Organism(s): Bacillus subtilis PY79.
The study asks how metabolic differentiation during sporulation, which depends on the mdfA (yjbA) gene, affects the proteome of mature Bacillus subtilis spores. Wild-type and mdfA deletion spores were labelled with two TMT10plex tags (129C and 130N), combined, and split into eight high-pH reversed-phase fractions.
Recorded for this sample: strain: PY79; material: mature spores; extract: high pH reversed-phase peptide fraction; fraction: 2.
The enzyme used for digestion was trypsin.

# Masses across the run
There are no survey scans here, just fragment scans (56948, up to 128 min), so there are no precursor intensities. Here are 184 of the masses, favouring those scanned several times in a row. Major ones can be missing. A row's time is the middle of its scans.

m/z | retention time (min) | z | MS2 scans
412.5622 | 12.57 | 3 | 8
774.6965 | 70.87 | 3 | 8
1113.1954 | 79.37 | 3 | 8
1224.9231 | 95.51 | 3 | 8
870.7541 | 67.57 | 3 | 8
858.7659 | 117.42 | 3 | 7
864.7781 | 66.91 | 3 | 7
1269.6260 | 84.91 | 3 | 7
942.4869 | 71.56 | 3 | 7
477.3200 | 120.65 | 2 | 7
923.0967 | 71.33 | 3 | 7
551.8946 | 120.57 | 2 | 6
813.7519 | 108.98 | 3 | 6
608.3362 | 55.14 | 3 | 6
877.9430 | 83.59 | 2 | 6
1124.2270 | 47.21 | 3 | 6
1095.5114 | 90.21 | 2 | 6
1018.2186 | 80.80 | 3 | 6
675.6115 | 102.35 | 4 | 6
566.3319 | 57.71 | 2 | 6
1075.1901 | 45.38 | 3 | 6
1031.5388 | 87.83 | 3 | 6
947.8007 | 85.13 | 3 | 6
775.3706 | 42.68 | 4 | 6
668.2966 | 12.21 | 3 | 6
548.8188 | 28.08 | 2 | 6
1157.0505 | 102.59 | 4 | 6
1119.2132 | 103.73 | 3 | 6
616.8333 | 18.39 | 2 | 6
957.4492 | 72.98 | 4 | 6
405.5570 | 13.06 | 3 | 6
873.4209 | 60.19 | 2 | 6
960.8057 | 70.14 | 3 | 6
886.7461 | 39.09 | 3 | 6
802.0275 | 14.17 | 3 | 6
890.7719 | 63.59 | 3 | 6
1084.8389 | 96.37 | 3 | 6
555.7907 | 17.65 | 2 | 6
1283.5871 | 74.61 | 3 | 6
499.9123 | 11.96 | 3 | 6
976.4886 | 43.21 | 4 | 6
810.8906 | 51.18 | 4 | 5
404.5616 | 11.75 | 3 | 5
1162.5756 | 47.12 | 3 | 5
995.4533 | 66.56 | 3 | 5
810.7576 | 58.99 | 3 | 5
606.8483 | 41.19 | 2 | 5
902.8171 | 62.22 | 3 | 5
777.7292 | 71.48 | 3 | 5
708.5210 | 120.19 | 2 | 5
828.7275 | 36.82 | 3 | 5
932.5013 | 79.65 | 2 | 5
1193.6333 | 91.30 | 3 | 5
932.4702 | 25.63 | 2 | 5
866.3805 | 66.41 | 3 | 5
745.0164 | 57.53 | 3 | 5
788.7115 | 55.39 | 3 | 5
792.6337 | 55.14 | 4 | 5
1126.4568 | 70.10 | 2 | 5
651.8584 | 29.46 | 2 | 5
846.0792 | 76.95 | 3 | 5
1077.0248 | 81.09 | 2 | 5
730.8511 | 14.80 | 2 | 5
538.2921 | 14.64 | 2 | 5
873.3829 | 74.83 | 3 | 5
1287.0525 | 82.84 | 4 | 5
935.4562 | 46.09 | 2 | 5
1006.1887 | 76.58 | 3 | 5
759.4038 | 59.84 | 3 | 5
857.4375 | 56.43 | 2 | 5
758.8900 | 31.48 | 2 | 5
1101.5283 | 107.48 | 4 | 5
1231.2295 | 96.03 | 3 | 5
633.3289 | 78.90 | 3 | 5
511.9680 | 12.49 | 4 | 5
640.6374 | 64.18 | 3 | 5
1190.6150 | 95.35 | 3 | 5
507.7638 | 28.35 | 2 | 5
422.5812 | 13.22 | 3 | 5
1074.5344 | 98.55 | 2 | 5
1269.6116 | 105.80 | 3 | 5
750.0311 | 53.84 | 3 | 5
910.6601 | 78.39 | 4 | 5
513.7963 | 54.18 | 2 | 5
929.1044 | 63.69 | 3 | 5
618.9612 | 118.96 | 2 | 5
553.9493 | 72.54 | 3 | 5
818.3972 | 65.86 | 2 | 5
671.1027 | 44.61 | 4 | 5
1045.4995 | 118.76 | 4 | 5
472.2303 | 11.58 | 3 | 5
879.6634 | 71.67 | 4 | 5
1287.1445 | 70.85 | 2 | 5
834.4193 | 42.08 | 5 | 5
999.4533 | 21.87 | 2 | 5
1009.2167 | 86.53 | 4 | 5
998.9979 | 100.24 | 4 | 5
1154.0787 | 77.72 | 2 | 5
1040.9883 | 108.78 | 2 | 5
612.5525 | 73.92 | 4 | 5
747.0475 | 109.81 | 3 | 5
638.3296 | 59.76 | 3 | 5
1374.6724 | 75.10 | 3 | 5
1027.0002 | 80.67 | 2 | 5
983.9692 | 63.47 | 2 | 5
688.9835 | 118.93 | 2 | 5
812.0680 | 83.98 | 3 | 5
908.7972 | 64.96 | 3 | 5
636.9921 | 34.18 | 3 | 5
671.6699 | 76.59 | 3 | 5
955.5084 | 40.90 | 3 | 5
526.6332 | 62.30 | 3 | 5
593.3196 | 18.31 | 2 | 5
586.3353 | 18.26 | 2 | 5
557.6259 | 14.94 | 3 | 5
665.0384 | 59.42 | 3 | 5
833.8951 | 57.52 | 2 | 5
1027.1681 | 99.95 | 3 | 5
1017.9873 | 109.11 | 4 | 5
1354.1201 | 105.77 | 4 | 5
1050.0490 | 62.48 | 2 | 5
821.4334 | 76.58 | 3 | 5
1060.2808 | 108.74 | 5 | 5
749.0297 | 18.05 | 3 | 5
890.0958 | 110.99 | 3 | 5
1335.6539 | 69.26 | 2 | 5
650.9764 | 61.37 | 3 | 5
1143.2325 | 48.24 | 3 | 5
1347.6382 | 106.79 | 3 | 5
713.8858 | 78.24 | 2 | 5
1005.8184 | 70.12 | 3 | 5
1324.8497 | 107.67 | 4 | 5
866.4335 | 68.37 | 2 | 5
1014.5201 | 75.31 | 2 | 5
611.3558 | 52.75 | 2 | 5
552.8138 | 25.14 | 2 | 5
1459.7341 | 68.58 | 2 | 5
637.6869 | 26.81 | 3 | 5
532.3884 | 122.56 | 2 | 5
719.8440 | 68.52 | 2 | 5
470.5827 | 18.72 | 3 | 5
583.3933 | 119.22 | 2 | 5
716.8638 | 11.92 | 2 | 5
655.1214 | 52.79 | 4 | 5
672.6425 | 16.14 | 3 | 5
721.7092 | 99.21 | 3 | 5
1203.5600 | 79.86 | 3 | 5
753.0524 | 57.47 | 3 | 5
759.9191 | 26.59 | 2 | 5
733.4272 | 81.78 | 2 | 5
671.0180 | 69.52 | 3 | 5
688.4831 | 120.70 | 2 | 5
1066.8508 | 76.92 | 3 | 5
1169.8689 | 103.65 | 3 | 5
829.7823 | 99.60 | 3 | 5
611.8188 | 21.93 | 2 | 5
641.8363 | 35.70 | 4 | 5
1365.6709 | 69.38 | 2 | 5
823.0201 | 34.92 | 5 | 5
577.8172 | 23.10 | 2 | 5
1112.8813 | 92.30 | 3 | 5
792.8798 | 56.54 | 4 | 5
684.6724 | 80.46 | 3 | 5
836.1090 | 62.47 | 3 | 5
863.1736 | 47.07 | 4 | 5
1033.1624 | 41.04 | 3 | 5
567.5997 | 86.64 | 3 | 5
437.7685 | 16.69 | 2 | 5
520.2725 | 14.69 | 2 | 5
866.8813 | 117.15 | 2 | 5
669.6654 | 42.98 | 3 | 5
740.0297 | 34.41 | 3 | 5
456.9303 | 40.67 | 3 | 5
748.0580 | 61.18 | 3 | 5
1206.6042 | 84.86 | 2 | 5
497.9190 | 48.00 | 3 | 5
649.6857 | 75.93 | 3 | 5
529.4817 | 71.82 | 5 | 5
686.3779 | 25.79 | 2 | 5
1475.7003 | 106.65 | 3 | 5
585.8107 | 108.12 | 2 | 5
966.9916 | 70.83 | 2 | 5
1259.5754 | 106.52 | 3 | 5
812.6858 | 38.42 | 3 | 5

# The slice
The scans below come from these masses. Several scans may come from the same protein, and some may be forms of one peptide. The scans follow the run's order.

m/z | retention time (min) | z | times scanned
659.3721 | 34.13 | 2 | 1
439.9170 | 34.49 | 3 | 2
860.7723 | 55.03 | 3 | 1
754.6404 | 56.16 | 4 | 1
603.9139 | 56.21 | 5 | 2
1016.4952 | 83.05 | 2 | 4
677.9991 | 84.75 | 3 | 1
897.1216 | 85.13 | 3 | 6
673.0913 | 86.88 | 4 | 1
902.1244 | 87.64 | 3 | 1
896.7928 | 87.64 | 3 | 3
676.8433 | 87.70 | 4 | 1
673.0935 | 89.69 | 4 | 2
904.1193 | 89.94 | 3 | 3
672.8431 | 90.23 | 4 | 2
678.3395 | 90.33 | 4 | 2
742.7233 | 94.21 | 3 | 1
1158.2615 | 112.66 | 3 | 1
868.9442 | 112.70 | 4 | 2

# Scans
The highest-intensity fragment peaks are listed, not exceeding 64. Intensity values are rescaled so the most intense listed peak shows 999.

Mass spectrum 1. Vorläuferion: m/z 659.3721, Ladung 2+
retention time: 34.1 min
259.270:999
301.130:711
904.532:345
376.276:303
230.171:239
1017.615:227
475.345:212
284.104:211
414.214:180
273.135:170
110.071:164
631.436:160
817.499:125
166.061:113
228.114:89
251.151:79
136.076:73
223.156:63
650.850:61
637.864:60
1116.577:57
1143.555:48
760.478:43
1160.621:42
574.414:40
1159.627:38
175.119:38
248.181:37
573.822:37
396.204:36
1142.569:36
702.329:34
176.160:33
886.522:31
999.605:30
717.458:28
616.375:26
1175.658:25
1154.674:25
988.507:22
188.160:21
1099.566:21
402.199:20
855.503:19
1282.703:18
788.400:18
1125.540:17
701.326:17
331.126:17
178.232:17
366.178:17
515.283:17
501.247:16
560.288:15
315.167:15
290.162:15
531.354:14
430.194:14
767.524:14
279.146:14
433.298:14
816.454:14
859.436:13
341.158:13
Assignment: YHLSGEGVVK(tmt)
P(correct): 99%
Peak labels: 110.071 imm. H, 136.076 imm. Y, 223.156 internal HL-CO, 230.171 cleaved tag, 251.151 internal HL, 273.135 a2, 301.130 b2, 331.126 internal SGEG, 376.276 y1, 396.204 b3-H2O, 414.214 b3, 475.345 y2, 501.247 b4, 574.414 y3, 631.436 y4, 760.478 y5, 817.499 y6, 886.522 y7-H2O, 904.532 y7, 999.605 y8-H2O, 1017.615 y8, 1154.674 y9

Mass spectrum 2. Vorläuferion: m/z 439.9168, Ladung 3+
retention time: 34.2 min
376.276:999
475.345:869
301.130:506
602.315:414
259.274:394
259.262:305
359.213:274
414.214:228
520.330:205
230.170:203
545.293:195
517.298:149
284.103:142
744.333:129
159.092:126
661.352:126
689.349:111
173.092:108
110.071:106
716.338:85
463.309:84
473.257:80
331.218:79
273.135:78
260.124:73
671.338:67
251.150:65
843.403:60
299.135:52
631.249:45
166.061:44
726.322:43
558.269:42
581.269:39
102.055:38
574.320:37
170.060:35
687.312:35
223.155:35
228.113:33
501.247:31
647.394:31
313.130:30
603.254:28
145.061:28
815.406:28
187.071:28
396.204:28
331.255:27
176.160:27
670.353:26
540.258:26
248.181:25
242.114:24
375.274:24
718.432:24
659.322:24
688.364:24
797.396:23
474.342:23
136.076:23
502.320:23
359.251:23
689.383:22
The same neutral mass as scan 1, at another charge and at about the same time. The peaks in common include scan 1's b2, b3, b4, y1 and y2.
Assignment: YHLSGEGVVK(tmt)
P(correct): 99%
Peak labels: 102.055 imm. E, 110.071 imm. H, 136.076 imm. Y, 145.061 internal SG, 187.071 internal GE, 223.155 internal HL-CO, 230.170 cleaved tag, 251.150 internal HL, 273.135 a2, 301.130 b2, 359.251 y1-NH3, 376.276 y1, 396.204 b3-H2O, 414.214 b3, 475.345 y2, 501.247 b4, 540.258 b5-H2O, 558.269 b5, 687.312 b6, 716.338 a7, 726.322 b7-H2O, 744.333 b7, 815.406 a8, 843.403 b8

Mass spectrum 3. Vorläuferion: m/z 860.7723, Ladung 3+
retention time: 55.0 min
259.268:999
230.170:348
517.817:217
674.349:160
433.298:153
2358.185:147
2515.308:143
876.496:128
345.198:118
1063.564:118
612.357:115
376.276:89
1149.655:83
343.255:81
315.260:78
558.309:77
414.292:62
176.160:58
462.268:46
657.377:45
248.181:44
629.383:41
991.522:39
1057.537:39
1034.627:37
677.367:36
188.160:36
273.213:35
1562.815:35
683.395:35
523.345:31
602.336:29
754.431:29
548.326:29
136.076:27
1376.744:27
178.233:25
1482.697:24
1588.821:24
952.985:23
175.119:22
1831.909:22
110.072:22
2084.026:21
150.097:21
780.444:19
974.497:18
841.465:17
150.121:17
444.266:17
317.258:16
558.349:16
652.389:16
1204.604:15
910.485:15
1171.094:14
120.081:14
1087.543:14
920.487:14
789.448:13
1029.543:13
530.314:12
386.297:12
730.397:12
Assignment: (tmt)-LAM(ox)DAASSEFYN(deam)K(tmt)EDGK(tmt)
P(correct): 99%
Peak labels: 120.081 imm. F, 136.076 imm. Y, 230.170 cleaved tag, 315.260 a1, 343.255 b1, 376.276 y1, 386.297 a2, 414.292 b2, 433.298 y2, 517.817 y5^2, 530.314 y3-H2O, 548.326 y3, 602.336 internal N(deam)K(tmt)E, 612.357 b4-CH4SO, 677.367 y4, 683.395 b5-CH4SO, 730.397 y8^2, 754.431 b6-CH4SO, 841.465 b7-CH4SO, 952.985 y13^2, 1034.627 y5, 1057.537 b9-CH4SO, 1149.655 y6, 1204.604 b10-CH4SO, 1482.697 b12-CH4SO, 1588.821 y9, 2084.026 b15-CH4SO

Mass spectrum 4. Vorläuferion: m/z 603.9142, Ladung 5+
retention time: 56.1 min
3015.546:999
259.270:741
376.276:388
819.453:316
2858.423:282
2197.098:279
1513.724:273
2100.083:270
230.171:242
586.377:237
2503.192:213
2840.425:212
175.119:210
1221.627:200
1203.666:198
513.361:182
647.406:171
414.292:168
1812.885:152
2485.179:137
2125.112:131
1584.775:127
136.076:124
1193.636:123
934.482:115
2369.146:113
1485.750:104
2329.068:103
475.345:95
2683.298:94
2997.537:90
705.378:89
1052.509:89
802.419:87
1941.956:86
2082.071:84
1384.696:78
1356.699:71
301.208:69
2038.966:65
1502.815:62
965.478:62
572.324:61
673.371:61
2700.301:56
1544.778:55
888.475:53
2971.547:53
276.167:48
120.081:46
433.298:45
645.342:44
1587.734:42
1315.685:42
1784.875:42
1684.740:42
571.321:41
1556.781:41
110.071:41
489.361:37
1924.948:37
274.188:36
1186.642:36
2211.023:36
Assignment: (tmt)-ALVPSGASTGEYEAVELRDGDK(tmt)DR and a sodium ion in place of a proton (+21.982 Da), position not fixed by the fragments
P(correct): 90%
Peak labels: 136.076 imm. Y, 175.119 y1, 230.171 cleaved tag, 301.208 b1, 414.292 b2, 513.361 b3, 645.342 internal DGDK(tmt), 647.406 y3, 802.419 y5-NH3, 819.453 y5, 934.482 y6, 1052.509 y16^2, 1186.642 y8-NH3, 1193.636 a11, 1203.666 y8, 1221.627 b11, 1315.685 y9-NH3, 1356.699 a12, 1384.696 b12, 1485.750 a13, 1502.815 y11, 1513.724 b13, 1556.781 a14, 1584.775 b14, 1812.885 b16, 2082.071 b18, 2197.098 b19, 2369.146 b21, 2485.179 y21-H2O, 2503.192 y21, 3015.546 parent

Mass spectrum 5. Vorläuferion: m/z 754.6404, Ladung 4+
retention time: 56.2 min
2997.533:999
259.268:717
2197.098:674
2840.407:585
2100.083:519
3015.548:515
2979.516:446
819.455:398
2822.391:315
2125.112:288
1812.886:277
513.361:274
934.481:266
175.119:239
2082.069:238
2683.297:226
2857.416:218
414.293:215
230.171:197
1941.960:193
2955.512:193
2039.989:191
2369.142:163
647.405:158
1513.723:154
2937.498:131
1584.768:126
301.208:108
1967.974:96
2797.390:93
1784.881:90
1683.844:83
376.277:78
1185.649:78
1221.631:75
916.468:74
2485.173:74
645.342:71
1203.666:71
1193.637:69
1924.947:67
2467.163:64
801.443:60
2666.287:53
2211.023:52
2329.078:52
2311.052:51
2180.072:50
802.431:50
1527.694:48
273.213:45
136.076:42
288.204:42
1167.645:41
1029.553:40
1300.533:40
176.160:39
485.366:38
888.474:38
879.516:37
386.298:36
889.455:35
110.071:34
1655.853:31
The same neutral mass as scan 4, at another charge and at about the same time. Shared peaks include scan 4's b18, b19, b21, y1, y3, y5, y6 and y8.
Assignment: (tmt)-ALVPSGASTGEYEAVELRDGDK(tmt)DR, carrying a sodium ion in place of a proton (+21.982 Da) at an undetermined site
P(correct): 90%
Peak labels: 136.076 imm. Y, 175.119 y1, 230.171 cleaved tag, 273.213 a1, 301.208 b1, 386.298 a2, 414.293 b2, 485.366 a3, 513.361 b3, 645.342 internal DGDK(tmt), 647.405 y3, 801.443 y5-H2O, 802.431 y5-NH3, 819.455 y5, 889.455 y13-NH3^2, 916.468 y6-H2O, 934.481 y6, 1185.649 y8-H2O, 1193.637 a11, 1203.666 y8, 1221.631 b11, 1584.768 b14, 1655.853 a15, 1683.844 b15, 1784.881 a16, 1812.886 b16, 2082.069 b18, 2180.072 b19-NH3, 2197.098 b19, 2369.142 b21, 2485.173 y21-H2O, 3015.548 parent

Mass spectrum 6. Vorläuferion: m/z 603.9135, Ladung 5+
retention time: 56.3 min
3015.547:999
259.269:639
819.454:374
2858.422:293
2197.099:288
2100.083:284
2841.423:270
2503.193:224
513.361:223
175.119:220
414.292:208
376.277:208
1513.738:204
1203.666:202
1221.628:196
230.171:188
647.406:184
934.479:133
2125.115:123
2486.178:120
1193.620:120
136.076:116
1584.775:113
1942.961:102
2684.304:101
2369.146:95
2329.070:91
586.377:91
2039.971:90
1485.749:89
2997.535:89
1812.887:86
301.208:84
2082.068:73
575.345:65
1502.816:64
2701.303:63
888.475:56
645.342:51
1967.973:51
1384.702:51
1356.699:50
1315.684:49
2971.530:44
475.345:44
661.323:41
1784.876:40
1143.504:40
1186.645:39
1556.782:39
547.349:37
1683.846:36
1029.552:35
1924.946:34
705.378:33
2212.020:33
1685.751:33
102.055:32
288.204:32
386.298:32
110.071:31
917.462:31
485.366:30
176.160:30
The same neutral mass as scan 5, in a different charge state and at about the same time. Recurring here: that scan's b18, b19, b21, y1, y3, y5, y6 and y8.
Assignment: (tmt)-ALVPSGASTGEYEAVELRDGDK(tmt)DR with a sodium ion in place of a proton (+21.982 Da); the site is not settled
P(correct): 90%
Peak labels: 102.055 imm. E, 136.076 imm. Y, 175.119 y1, 230.171 cleaved tag, 301.208 b1, 386.298 a2, 414.292 b2, 485.366 a3, 513.361 b3, 645.342 internal DGDK(tmt), 647.406 y3, 819.454 y5, 917.462 y6-NH3, 934.479 y6, 1186.645 y8-NH3, 1203.666 y8, 1221.628 b11, 1315.684 y9-NH3, 1356.699 a12, 1384.702 b12, 1485.749 a13, 1502.816 y11, 1513.738 b13, 1556.782 a14, 1584.775 b14, 1683.846 b15, 1812.887 b16, 2082.068 b18, 2197.099 b19, 2369.146 b21, 2486.178 y21-NH3, 2503.193 y21, 2841.423 b23, 3015.547 parent

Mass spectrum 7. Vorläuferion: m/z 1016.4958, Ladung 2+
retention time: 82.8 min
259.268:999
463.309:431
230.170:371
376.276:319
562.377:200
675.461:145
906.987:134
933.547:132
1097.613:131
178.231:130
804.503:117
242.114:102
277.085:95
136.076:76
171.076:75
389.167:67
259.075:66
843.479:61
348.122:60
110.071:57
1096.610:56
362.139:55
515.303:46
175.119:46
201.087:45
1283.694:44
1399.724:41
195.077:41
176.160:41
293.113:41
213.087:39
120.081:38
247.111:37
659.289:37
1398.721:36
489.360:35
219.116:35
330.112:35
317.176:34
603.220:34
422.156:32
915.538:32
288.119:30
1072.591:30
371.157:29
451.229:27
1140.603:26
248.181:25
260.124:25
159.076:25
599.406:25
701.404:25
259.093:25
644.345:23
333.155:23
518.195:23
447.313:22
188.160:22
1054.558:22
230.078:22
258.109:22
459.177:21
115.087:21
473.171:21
Assignment: TSAEM(ox)VDWYEELVSK(tmt)
P(correct): 98%
Peak labels: 136.076 imm. Y, 171.076 b2-H2O, 230.170 cleaved tag, 242.114 b3-H2O, 260.124 b3, 288.119 internal SAE, 330.112 internal AEM(ox)-H2O, 348.122 internal AEM(ox), 362.139 internal M(ox)VD, 371.157 b4-H2O, 376.276 y1, 389.167 b4, 422.156 internal YEE, 463.309 y2, 518.195 b5-H2O, 562.377 y3, 675.461 y4, 804.503 y5, 915.538 y6-H2O, 933.547 y6, 1096.610 y7

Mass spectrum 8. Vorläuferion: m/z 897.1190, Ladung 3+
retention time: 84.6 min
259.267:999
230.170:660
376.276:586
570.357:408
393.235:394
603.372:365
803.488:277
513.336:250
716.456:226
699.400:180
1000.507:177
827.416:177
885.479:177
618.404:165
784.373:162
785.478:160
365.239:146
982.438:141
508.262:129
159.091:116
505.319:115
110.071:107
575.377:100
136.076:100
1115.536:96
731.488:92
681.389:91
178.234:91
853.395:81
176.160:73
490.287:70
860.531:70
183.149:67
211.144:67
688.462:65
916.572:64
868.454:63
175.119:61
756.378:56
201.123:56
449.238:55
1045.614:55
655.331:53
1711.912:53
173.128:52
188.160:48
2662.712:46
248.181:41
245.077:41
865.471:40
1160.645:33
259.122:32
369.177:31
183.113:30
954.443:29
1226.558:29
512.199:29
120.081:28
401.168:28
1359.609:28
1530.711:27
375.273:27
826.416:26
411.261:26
Assignment: (tmt)-YPIISIEDGLDEN(deam)DWEGHK(tmt)
P(correct): 99%
Peak labels: 110.071 imm. H, 136.076 imm. Y, 159.091 imm. W, 173.128 internal IS-CO, 183.113 internal IS-H2O, 183.149 internal PI-CO, 201.123 internal IS, 211.144 internal PI, 230.170 cleaved tag, 245.077 internal ED, 365.239 a1, 376.276 y1, 393.235 b1, 401.168 internal DGLD, 411.261 internal PIIS, 490.287 b2, 513.336 y2, 570.357 y3, 575.377 a3, 603.372 b3, 681.389 y4-H2O, 688.462 a4, 699.400 y4, 716.456 b4, 785.478 b5-H2O, 803.488 b5, 868.454 y5-NH3, 885.479 y5, 916.572 b6, 1000.507 y6, 1045.614 b7, 1115.536 y7, 1160.645 b8, 1226.558 y8-H2O, 1359.609 y9

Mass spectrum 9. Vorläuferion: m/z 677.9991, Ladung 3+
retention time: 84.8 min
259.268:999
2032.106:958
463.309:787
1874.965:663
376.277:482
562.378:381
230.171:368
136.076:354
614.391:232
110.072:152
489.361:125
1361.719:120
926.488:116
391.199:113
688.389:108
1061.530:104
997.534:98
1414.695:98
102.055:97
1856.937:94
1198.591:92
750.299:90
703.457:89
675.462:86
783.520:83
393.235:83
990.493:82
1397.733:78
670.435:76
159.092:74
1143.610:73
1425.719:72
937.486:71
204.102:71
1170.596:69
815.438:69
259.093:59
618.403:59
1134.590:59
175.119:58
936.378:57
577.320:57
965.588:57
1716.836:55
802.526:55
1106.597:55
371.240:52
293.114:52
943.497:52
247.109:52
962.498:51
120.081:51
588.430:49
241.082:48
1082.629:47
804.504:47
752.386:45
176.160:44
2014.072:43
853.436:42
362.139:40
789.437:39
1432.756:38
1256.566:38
Same neutral mass as scan 7, at another charge, but 2 min later. The peaks in common include that scan's y1, y2, y3, y4 and y5.
Assignment: TSAEM(ox)VDWYEELVSK(tmt)
P(correct): 98%
Peak labels: 102.055 imm. E, 136.076 imm. Y, 159.092 imm. W, 230.171 cleaved tag, 362.139 internal M(ox)VD, 376.277 y1, 463.309 y2, 562.378 y3, 675.462 y4, 750.299 b7, 804.504 y5, 936.378 b8

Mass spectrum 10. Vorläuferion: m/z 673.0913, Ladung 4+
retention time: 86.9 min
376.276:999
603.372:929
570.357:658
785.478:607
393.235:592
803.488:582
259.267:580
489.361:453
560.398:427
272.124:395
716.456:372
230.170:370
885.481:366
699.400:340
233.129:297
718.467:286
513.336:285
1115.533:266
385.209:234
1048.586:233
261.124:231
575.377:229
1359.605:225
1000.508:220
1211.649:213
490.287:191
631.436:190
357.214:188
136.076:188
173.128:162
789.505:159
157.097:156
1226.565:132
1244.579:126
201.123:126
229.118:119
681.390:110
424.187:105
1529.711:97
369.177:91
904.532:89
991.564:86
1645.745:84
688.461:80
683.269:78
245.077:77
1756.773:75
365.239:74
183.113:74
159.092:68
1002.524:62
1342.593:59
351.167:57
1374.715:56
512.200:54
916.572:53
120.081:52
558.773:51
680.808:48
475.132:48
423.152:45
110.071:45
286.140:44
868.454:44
Same neutral mass as scan 8, at another charge, but 2 min later. The peaks in common include scan 8's y1, y2, y3, y4, y5, y6, y7 and y9.
Assignment: (tmt)-YPIISIEDGLDEN(deam)DWEGHK(tmt)
P(correct): 99%
Peak labels: 110.071 imm. H, 136.076 imm. Y, 159.092 imm. W, 173.128 internal IS-CO, 183.113 internal IS-H2O, 201.123 internal IS, 229.118 internal LD, 230.170 cleaved tag, 245.077 internal ED, 286.140 internal DGL, 365.239 a1, 376.276 y1, 393.235 b1, 475.132 internal DEN(deam)D, 490.287 b2, 513.336 y2, 570.357 y3, 575.377 a3, 603.372 b3, 681.390 y4-H2O, 688.461 a4, 699.400 y4, 716.456 b4, 785.478 b5-H2O, 803.488 b5, 868.454 y5-NH3, 885.481 y5, 916.572 b6, 1000.508 y6, 1115.533 y7, 1226.565 y8-H2O, 1244.579 y8, 1359.605 y9, 1529.711 y11

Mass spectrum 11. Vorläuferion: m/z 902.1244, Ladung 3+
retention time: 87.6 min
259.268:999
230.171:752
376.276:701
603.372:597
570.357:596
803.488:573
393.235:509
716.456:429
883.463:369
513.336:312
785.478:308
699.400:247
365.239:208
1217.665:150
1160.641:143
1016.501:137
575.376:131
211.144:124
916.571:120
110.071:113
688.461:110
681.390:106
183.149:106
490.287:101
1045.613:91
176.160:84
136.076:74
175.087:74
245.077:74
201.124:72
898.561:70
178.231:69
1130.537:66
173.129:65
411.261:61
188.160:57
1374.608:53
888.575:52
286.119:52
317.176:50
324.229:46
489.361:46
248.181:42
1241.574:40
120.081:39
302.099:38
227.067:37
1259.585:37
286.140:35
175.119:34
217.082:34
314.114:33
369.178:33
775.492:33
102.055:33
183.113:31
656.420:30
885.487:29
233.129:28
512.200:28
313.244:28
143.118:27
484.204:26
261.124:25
Against scan 10, the neutral mass is about 15.02 Da heavier. The peaks in common include that scan's b3, b4, b5, b6, y1, y2, y3 and y4. Moved by the same mass: scan 10's y7 to 1130.537, y8 to 1259.585, y9 to 1374.608.
Assignment: (tmt)-YPIISIEDGLDENDW(ox)EGHK(tmt)
P(correct): 60%
Also possible: none of these, 40%
Peak labels: 102.055 imm. E, 110.071 imm. H, 136.076 imm. Y, 173.129 internal IS-CO, 183.113 internal IS-H2O, 183.149 internal PI-CO, 201.124 internal IS, 211.144 internal PI, 217.082 internal ED-CO, 227.067 internal ED-H2O, 230.171 cleaved tag, 245.077 internal ED, 286.140 internal DGL, 302.099 internal EDG, 324.229 internal PII, 365.239 a1, 376.276 y1, 393.235 b1, 411.261 internal PIIS, 490.287 b2, 513.336 y2, 570.357 y3, 575.376 a3, 603.372 b3, 681.390 y4-H2O, 688.461 a4, 699.400 y4, 716.456 b4, 775.492 a5, 785.478 b5-H2O, 803.488 b5, 883.463 y5-H2O, 888.575 a6, 898.561 b6-H2O, 916.571 b6, 1016.501 y6, 1045.613 b7, 1130.537 y7, 1160.641 b8, 1217.665 b9, 1241.574 y8-H2O, 1259.585 y8, 1374.608 y9

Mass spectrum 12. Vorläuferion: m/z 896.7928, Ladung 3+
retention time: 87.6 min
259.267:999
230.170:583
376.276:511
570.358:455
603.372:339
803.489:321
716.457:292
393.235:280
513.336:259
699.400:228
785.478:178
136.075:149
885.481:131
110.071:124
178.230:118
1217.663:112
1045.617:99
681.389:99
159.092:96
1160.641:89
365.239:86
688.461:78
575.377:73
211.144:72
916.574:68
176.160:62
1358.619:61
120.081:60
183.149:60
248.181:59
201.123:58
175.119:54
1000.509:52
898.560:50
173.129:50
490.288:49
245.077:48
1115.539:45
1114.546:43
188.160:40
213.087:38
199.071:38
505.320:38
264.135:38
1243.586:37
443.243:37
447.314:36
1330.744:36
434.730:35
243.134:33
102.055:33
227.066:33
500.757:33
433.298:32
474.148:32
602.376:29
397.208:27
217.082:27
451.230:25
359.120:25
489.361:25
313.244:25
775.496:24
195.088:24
Against scan 8, this peptide measures about 0.98 Da lighter. Recurring here: scan 8's b7, b8, y1, y2, y3, y4, y5 and y6. Moved by the same mass: that scan's y7 to 1114.546, y9 to 1358.619.
Assignment: (tmt)-YPIISIEDGLDENDWEGHK(tmt)
P(correct): 99%
Peak labels: 102.055 imm. E, 110.071 imm. H, 136.075 imm. Y, 159.092 imm. W, 173.129 internal IS-CO, 183.149 internal PI-CO, 195.088 internal GH, 201.123 internal IS, 211.144 internal PI, 217.082 internal ED-CO, 227.066 internal ED-H2O, 230.170 cleaved tag, 243.134 internal IE, 245.077 internal ED, 359.120 internal DEN, 365.239 a1, 376.276 y1, 393.235 b1, 434.730 y5-NH3^2, 443.243 y5^2, 474.148 internal DEND, 490.288 b2, 500.757 y6^2, 513.336 y2, 570.358 y3, 575.377 a3, 603.372 b3, 681.389 y4-H2O, 688.461 a4, 699.400 y4, 716.457 b4, 775.496 a5, 785.478 b5-H2O, 803.489 b5, 885.481 y5, 898.560 b6-H2O, 916.574 b6, 1000.509 y6, 1045.617 b7, 1114.546 y7, 1160.641 b8, 1217.663 b9, 1243.586 y8, 1330.744 b10, 1358.619 y9

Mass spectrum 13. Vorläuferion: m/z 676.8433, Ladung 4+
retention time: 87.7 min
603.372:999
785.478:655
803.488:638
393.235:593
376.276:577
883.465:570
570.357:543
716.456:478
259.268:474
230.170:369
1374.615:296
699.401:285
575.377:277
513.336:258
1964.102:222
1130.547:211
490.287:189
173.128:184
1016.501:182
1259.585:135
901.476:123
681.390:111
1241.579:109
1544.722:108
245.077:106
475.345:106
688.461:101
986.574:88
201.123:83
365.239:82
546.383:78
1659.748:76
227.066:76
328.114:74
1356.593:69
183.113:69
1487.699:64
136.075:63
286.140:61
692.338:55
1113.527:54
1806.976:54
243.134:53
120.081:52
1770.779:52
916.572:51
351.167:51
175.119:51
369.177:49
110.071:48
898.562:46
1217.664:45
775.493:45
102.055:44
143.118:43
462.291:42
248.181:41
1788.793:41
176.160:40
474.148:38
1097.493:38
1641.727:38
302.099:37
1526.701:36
Relative to scan 12, the neutral mass is about 15.99 Da heavier. Shared peaks include that scan's b4, b5, b6, b9, y1, y2, y3 and y4. Moved by the same mass: that scan's y5 to 901.476, y6 to 1016.501, y7 to 1130.547, y8 to 1259.585, y9 to 1374.615.
Assignment: (tmt)-YPIISIEDGLDENDW(ox)EGHK(tmt)
P(correct): 90%
Peak labels: 102.055 imm. E, 110.071 imm. H, 136.075 imm. Y, 173.128 internal IS-CO, 183.113 internal IS-H2O, 201.123 internal IS, 227.066 internal ED-H2O, 230.170 cleaved tag, 243.134 internal IE, 245.077 internal ED, 286.140 internal DGL, 302.099 internal EDG, 365.239 a1, 376.276 y1, 393.235 b1, 462.291 a2, 474.148 internal DEND, 490.287 b2, 513.336 y2, 570.357 y3, 575.377 a3, 603.372 b3, 681.390 y4-H2O, 688.461 a4, 699.401 y4, 716.456 b4, 775.493 a5, 785.478 b5-H2O, 803.488 b5, 883.465 y5-H2O, 898.562 b6-H2O, 901.476 y5, 916.572 b6, 1016.501 y6, 1113.527 y7-NH3, 1130.547 y7, 1217.664 b9, 1241.579 y8-H2O, 1259.585 y8, 1356.593 y9-H2O, 1374.615 y9, 1487.699 y10, 1526.701 y11-H2O, 1544.722 y11, 1641.727 y12-H2O, 1659.748 y12, 1770.779 y13-H2O, 1788.793 y13

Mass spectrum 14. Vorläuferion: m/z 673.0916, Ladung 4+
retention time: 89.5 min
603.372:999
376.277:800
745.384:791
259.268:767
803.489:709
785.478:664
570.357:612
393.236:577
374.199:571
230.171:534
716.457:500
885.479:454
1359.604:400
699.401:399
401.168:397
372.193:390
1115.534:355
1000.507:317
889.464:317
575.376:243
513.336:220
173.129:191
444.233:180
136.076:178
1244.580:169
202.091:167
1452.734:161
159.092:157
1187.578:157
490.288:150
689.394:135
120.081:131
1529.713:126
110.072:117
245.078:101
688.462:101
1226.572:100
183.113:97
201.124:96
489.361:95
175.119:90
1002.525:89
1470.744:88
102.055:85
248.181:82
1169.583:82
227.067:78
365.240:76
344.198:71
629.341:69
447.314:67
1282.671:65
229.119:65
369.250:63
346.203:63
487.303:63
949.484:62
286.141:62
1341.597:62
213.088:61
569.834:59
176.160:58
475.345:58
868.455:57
The same precursor as scan 10, but 3 min later. Recurring here: that scan's y3, y4, y5, y6, y7, y8, y9 and y11.
Assignment: (tmt)-YPIISIEDGLDEN(deam)DWEGHK(tmt)
P(correct): 99%
Peak labels: 102.055 imm. E, 110.072 imm. H, 136.076 imm. Y, 159.092 imm. W, 173.129 internal IS-CO, 183.113 internal IS-H2O, 201.124 internal IS, 227.067 internal ED-H2O, 229.119 internal LD, 230.171 cleaved tag, 245.078 internal ED, 286.141 internal DGL, 365.240 a1, 376.277 y1, 393.236 b1, 401.168 internal DGLD, 490.288 b2, 513.336 y2, 570.357 y3, 575.376 a3, 603.372 b3, 688.462 a4, 699.401 y4, 716.457 b4, 785.478 b5-H2O, 803.489 b5, 868.455 y5-NH3, 885.479 y5, 1000.507 y6, 1115.534 y7, 1226.572 y8-H2O, 1244.580 y8, 1341.597 y9-H2O, 1359.604 y9, 1529.713 y11

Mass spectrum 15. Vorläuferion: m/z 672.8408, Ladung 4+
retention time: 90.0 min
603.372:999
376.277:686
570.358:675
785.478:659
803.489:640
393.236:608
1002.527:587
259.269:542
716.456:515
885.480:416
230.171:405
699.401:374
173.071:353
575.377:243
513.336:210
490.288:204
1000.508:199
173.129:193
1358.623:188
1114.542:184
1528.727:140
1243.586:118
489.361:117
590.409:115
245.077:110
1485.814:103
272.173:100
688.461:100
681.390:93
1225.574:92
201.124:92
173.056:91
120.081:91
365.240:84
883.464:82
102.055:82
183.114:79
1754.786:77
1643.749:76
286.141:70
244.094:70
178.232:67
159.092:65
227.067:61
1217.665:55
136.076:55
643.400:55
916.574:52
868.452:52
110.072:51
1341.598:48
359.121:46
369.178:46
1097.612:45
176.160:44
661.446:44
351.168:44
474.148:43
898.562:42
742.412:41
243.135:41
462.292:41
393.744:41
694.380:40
The same neutral mass as scan 12, at another charge, but 2 min later. Recurring here: scan 12's y2, y3, y4, y5, y6, y7, y8 and y9.
Assignment: (tmt)-YPIISIEDGLDENDWEGHK(tmt)
P(correct): 90%
Peak labels: 102.055 imm. E, 110.072 imm. H, 136.076 imm. Y, 159.092 imm. W, 173.056 internal DG, 173.129 internal IS-CO, 183.114 internal IS-H2O, 201.124 internal IS, 227.067 internal ED-H2O, 230.171 cleaved tag, 243.135 internal IE, 244.094 internal EN, 245.077 internal ED, 286.141 internal DGL, 359.121 internal DEN, 365.240 a1, 376.277 y1, 393.236 b1, 462.292 a2, 474.148 internal DEND, 490.288 b2, 513.336 y2, 570.358 y3, 575.377 a3, 603.372 b3, 681.390 y4-H2O, 688.461 a4, 699.401 y4, 716.456 b4, 785.478 b5-H2O, 803.489 b5, 868.452 y5-NH3, 885.480 y5, 898.562 b6-H2O, 916.574 b6, 1000.508 y6, 1114.542 y7, 1217.665 b9, 1225.574 y8-H2O, 1243.586 y8, 1341.598 y9-NH3, 1358.623 y9, 1528.727 y11, 1643.749 y12, 1754.786 y13-H2O

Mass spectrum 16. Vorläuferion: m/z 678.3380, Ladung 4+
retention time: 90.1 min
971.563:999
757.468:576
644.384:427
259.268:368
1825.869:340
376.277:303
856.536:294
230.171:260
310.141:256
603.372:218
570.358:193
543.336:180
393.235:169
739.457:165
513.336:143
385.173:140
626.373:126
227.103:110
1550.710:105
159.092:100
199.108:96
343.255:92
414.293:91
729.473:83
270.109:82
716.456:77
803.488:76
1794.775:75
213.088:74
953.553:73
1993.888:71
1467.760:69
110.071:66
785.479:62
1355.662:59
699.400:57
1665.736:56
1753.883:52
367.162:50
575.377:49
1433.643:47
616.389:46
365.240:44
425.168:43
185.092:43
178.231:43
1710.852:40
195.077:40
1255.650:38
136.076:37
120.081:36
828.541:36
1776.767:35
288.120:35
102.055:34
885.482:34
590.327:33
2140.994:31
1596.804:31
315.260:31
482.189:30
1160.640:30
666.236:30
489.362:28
Relative to scan 12, the neutral mass is about 21.97 Da heavier. Recurring here: that scan's b4, b5, b8, y1, y2, y3, y4 and y5.
Assignment: (tmt)-YPIISIEDGLDENDWEGHK(tmt), carrying a sodium ion in place of a proton (+21.982 Da) at an undetermined site
P(correct): 90%
Peak labels: 102.055 imm. E, 110.071 imm. H, 136.076 imm. Y, 159.092 imm. W, 230.171 cleaved tag, 365.240 a1, 376.277 y1, 393.235 b1, 513.336 y2, 570.358 y3, 575.377 a3, 603.372 b3, 699.400 y4, 716.456 b4, 785.479 b5-H2O, 803.488 b5, 885.482 y5, 1160.640 b8, 1467.760 b11, 1550.710 y11, 1596.804 b12, 1665.736 y12, 1710.852 b13, 1776.767 y13-H2O, 1794.775 y13, 1825.869 b14, 2140.994 b16

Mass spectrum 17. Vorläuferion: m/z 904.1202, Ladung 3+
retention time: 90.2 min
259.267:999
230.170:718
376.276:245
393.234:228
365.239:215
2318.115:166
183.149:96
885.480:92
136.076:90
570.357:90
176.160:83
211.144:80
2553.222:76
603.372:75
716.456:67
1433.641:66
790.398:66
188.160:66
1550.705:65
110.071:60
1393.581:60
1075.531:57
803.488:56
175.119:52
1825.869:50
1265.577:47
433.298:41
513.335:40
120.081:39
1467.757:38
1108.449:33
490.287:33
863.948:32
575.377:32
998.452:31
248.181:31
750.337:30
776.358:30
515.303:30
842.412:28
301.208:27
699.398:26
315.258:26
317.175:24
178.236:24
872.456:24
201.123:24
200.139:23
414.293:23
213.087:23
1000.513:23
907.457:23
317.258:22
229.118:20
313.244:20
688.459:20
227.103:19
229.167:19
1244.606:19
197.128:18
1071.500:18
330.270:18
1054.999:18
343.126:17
Same neutral mass as scan 16, in a different charge state and at about the same time. A modification may sit on another residue here, which would move the fragments between the two sites. Recurring here: scan 16's b5, b14, y1, y2, y3, y4, y5 and y11.
Assignment: (tmt)-YPIISIEDGLDENDWEGHK(tmt), carrying a sodium ion in place of a proton (+21.982 Da) at an undetermined site
P(correct): 90%
Peak labels: 110.071 imm. H, 136.076 imm. Y, 230.170 cleaved tag, 365.239 a1, 376.276 y1, 393.234 b1, 490.287 b2, 513.335 y2, 570.357 y3, 575.377 a3, 603.372 b3, 688.459 a4, 699.398 y4, 716.456 b4, 803.488 b5, 885.480 y5, 1000.513 y6, 1265.577 y8, 1550.705 y11, 1825.869 b14, 2318.115 y18

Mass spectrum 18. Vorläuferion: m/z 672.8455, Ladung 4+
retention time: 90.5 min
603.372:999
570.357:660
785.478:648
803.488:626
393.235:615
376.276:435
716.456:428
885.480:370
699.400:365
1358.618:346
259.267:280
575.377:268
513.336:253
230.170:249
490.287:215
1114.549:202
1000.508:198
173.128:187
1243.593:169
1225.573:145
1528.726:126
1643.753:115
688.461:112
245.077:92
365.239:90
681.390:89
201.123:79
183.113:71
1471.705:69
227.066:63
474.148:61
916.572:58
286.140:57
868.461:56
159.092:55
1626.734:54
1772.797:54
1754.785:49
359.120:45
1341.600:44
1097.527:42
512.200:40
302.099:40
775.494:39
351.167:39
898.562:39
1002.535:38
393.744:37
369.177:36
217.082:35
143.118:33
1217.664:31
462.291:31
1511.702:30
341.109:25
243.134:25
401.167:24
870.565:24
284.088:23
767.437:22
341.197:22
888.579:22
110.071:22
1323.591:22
Same neutral mass as scan 12, at another charge, but 3 min later. The peaks in common include that scan's y2, y3, y4, y5, y6, y7, y8 and y9.
Assignment: (tmt)-YPIISIEDGLDENDWEGHK(tmt)
P(correct): 99%
Peak labels: 110.071 imm. H, 159.092 imm. W, 173.128 internal IS-CO, 183.113 internal IS-H2O, 201.123 internal IS, 217.082 internal ED-CO, 227.066 internal ED-H2O, 230.170 cleaved tag, 243.134 internal IE, 245.077 internal ED, 284.088 internal EDG-H2O, 286.140 internal DGL, 302.099 internal EDG, 341.109 internal DEN-H2O, 341.197 y4-H2O^2, 359.120 internal DEN, 365.239 a1, 376.276 y1, 393.235 b1, 401.167 internal DGLD, 462.291 a2, 474.148 internal DEND, 490.287 b2, 513.336 y2, 570.357 y3, 575.377 a3, 603.372 b3, 681.390 y4-H2O, 688.461 a4, 699.400 y4, 716.456 b4, 775.494 a5, 785.478 b5-H2O, 803.488 b5, 868.461 y5-NH3, 885.480 y5, 888.579 a6, 898.562 b6-H2O, 916.572 b6, 1000.508 y6, 1097.527 y7-NH3, 1114.549 y7, 1217.664 b9, 1225.573 y8-H2O, 1243.593 y8, 1341.600 y9-NH3, 1358.618 y9, 1471.705 y10, 1511.702 y11-NH3, 1528.726 y11, 1626.734 y12-NH3, 1643.753 y12, 1754.785 y13-H2O, 1772.797 y13

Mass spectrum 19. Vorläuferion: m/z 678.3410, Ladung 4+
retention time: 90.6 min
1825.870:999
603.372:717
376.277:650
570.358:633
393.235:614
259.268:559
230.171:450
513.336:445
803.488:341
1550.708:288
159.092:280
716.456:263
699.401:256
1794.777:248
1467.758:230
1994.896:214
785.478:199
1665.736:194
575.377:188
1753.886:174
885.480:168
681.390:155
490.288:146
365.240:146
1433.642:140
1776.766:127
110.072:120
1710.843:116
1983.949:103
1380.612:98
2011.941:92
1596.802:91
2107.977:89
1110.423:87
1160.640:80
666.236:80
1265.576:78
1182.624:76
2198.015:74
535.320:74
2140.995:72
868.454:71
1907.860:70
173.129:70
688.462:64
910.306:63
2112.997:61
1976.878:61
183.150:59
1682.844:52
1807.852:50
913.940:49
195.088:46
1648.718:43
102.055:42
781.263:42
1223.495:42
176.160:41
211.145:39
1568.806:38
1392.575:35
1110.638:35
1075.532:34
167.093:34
The same neutral mass as scan 17, at another charge and at about the same time. A modification may sit on another residue here, which would move the fragments between the two sites. The peaks in common include scan 17's b5, b14, y1, y2, y3, y4, y5 and y11.
Assignment: (tmt)-YPIISIEDGLDENDWEGHK(tmt) and a sodium ion in place of a proton (+21.982 Da), position not fixed by the fragments
P(correct): 90%
Peak labels: 102.055 imm. E, 110.072 imm. H, 159.092 imm. W, 167.093 internal GH-CO, 183.150 internal PI-CO, 195.088 internal GH, 211.145 internal PI, 230.171 cleaved tag, 365.240 a1, 376.277 y1, 393.235 b1, 490.288 b2, 513.336 y2, 570.358 y3, 575.377 a3, 603.372 b3, 681.390 y4-H2O, 688.462 a4, 699.401 y4, 716.456 b4, 785.478 b5-H2O, 803.488 b5, 868.454 y5-NH3, 885.480 y5, 1160.640 b8, 1380.612 y9, 1467.758 b11, 1550.708 y11, 1568.806 a12, 1596.802 b12, 1648.718 y12-NH3, 1665.736 y12, 1682.844 a13, 1710.843 b13, 1776.766 y13-H2O, 1794.777 y13, 1807.852 b14-H2O, 1825.870 b14, 1907.860 y14, 1976.878 y15-H2O, 1983.949 a15, 1994.896 y15, 2011.941 b15, 2107.977 y16, 2112.997 a16, 2140.995 b16, 2198.015 b17

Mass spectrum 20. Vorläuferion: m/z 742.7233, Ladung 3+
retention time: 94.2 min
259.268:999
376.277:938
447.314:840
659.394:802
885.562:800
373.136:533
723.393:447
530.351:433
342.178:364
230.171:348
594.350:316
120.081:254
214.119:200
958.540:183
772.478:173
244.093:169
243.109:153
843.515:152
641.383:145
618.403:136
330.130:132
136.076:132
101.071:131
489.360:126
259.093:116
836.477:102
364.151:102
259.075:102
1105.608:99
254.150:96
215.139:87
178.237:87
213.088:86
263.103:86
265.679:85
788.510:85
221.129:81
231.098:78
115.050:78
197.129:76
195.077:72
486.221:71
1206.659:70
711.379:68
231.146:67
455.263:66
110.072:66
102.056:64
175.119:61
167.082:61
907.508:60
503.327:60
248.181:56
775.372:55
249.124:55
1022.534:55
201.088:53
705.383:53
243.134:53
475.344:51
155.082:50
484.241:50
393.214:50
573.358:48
Assignment: VNQIGTLTETFDAIEM(ox)AK(tmt)
P(correct): 99%
Peak labels: 101.071 imm. Q, 102.056 imm. E, 120.081 imm. F, 214.119 b2, 230.171 cleaved tag, 342.178 b3, 364.151 internal TFD, 376.277 y1, 447.314 y2, 455.263 b4, 530.351 y3-CH4SO, 594.350 y3, 659.394 y4-CH4SO, 705.383 y4-H2O, 723.393 y4, 772.478 y5-CH4SO, 836.477 y5, 843.515 y6-CH4SO, 907.508 y6, 958.540 y7-CH4SO, 1022.534 y7, 1105.608 y8-CH4SO, 1206.659 y9-CH4SO

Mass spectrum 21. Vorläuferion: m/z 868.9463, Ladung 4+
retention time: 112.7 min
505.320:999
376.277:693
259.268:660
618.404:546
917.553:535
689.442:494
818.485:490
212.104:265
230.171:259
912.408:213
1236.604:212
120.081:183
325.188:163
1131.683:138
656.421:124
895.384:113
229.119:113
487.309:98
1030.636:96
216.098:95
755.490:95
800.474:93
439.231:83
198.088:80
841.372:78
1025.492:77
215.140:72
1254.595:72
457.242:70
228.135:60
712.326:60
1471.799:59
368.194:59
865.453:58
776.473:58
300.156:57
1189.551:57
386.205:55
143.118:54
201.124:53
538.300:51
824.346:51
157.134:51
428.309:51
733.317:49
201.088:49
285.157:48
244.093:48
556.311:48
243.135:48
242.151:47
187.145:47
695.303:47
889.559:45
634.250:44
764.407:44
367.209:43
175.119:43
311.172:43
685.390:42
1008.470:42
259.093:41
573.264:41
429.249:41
Assignment: GLNTAVGDEGGFAPNLGSNEEALQTIVEAIEK(tmt)
P(correct): 90%
Peak labels: 120.081 imm. F, 143.118 a2, 187.145 internal TI-CO, 198.088 internal NT-H2O, 201.088 internal EA, 201.124 internal VE-CO, 212.104 internal PN, 215.140 internal TI, 216.098 internal NT, 228.135 internal LN, 229.119 internal VE, 230.171 cleaved tag, 242.151 internal LQ, 243.135 internal IE, 244.093 internal NE, 259.093 internal EE, 285.157 b3, 300.156 internal VEA, 325.188 internal PNL, 368.194 b4-H2O, 376.277 y1, 386.205 b4, 429.249 a5, 439.231 b5-H2O, 457.242 b5, 487.309 y2-H2O, 505.320 y2, 538.300 b6-H2O, 556.311 b6, 618.404 y3, 689.442 y4, 800.474 y5-H2O, 818.485 y5, 917.553 y6, 1030.636 y7, 1131.683 y8, 1189.551 b13

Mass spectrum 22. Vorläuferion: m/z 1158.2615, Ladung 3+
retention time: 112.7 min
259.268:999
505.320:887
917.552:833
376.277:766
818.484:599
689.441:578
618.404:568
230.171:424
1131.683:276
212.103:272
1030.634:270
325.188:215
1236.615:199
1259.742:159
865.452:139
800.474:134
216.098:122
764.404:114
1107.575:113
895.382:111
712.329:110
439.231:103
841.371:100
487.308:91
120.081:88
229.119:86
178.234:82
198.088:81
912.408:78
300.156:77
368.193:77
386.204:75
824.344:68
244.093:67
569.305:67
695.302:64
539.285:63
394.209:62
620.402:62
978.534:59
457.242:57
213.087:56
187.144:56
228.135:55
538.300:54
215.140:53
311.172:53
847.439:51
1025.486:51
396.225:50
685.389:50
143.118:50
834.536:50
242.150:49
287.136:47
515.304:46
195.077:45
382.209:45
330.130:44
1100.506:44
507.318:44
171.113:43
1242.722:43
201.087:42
The same neutral mass as scan 21, at another charge and at about the same time. Shared peaks include that scan's y1, y2, y3, y4, y5, y6, y7 and y8.
Assignment: GLNTAVGDEGGFAPNLGSNEEALQTIVEAIEK(tmt)
P(correct): 90%
Peak labels: 120.081 imm. F, 143.118 a2, 171.113 b2, 187.144 internal TI-CO, 198.088 internal NT-H2O, 201.087 internal EA, 212.103 internal PN, 215.140 internal TI, 216.098 internal NT, 228.135 internal LN, 229.119 internal VE, 230.171 cleaved tag, 242.150 internal LQ, 244.093 internal NE, 287.136 internal NTA, 300.156 internal VEA, 325.188 internal PNL, 330.130 internal EEA, 368.193 b4-H2O, 376.277 y1, 382.209 internal PNLG, 386.204 b4, 396.225 internal APNL, 439.231 b5-H2O, 457.242 b5, 487.308 y2-H2O, 505.320 y2, 538.300 b6-H2O, 539.285 b6-NH3, 618.404 y3, 689.441 y4, 800.474 y5-H2O, 818.484 y5, 917.552 y6, 1030.634 y7, 1100.506 b12-H2O, 1131.683 y8, 1242.722 y9-NH3, 1259.742 y9

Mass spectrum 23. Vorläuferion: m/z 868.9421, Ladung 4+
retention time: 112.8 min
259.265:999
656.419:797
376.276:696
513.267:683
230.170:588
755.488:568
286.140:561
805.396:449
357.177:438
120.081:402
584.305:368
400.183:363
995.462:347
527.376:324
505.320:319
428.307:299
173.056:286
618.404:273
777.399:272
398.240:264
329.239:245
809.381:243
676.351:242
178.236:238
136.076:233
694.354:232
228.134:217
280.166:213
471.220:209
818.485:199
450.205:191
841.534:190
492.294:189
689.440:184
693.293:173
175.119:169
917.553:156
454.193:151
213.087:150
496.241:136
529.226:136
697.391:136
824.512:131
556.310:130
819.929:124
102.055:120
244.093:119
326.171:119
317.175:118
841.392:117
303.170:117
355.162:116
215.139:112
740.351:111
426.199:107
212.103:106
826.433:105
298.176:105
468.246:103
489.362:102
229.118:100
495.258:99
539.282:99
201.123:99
The same precursor as scan 21 and at about the same time. The peaks in common include that scan's b6, y1, y2, y3, y4, y5 and y6.
Assignment: GLNTAVGDEGGFAPNLGSNEEALQTIVEAIEK(tmt)
P(correct): 60%
Also possible: none of these, 40%
Peak labels: 102.055 imm. E, 120.081 imm. F, 230.170 cleaved tag, 376.276 y1, 505.320 y2, 539.282 b6-NH3, 556.310 b6, 618.404 y3, 689.440 y4, 818.485 y5, 917.553 y6

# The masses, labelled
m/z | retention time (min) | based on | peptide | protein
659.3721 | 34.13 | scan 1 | YHLSGEGVVK(tmt) | eno
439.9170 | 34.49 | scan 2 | YHLSGEGVVK(tmt) | eno
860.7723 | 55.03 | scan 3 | (tmt)-LAM(ox)DAASSEFYN(deam)K(tmt)EDGK(tmt) | eno
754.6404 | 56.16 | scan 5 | (tmt)-ALVPSGASTGEYEAVELRDGDK(tmt)DR, carrying a sodium ion in place of a proton (+21.982 Da) at an undetermined site | eno
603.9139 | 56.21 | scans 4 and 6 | (tmt)-ALVPSGASTGEYEAVELRDGDK(tmt)DR and a sodium ion in place of a proton (+21.982 Da), position not fixed by the fragments | eno
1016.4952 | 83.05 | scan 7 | TSAEM(ox)VDWYEELVSK(tmt) | eno
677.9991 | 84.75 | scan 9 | TSAEM(ox)VDWYEELVSK(tmt) | eno
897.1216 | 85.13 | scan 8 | (tmt)-YPIISIEDGLDEN(deam)DWEGHK(tmt) | eno
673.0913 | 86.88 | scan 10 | (tmt)-YPIISIEDGLDEN(deam)DWEGHK(tmt) | eno
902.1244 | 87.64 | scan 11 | (tmt)-YPIISIEDGLDENDW(ox)EGHK(tmt) (uncertain) | eno, if the peptide is right
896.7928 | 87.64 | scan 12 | (tmt)-YPIISIEDGLDENDWEGHK(tmt) | eno
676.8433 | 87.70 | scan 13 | (tmt)-YPIISIEDGLDENDW(ox)EGHK(tmt) | eno
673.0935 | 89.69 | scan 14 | (tmt)-YPIISIEDGLDEN(deam)DWEGHK(tmt) | eno
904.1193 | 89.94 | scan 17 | (tmt)-YPIISIEDGLDENDWEGHK(tmt) with a sodium ion in place of a proton (+21.982 Da); the site is not settled | eno
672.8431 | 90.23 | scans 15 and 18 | (tmt)-YPIISIEDGLDENDWEGHK(tmt) | eno
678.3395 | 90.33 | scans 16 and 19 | (tmt)-YPIISIEDGLDENDWEGHK(tmt) and a sodium ion in place of a proton (+21.982 Da), position not fixed by the fragments | eno
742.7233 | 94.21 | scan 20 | VNQIGTLTETFDAIEM(ox)AK(tmt) | eno
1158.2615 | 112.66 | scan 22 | GLNTAVGDEGGFAPNLGSNEEALQTIVEAIEK(tmt) | eno
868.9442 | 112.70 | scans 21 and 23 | GLNTAVGDEGGFAPNLGSNEEALQTIVEAIEK(tmt) | eno

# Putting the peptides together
- Scans 1, 2, 3, 4, 5, 6, 7, 8, 9, 10, 12, 13, 14, 15, 16, 17, 18, 19, 20, 21 and 22: 7 peptides of Enolase (eno, P37869). These scans cover residues 35-58, 197-228, 239-299 and 340-357 of its 430 residues. Scans 11 and 23 may belong here too.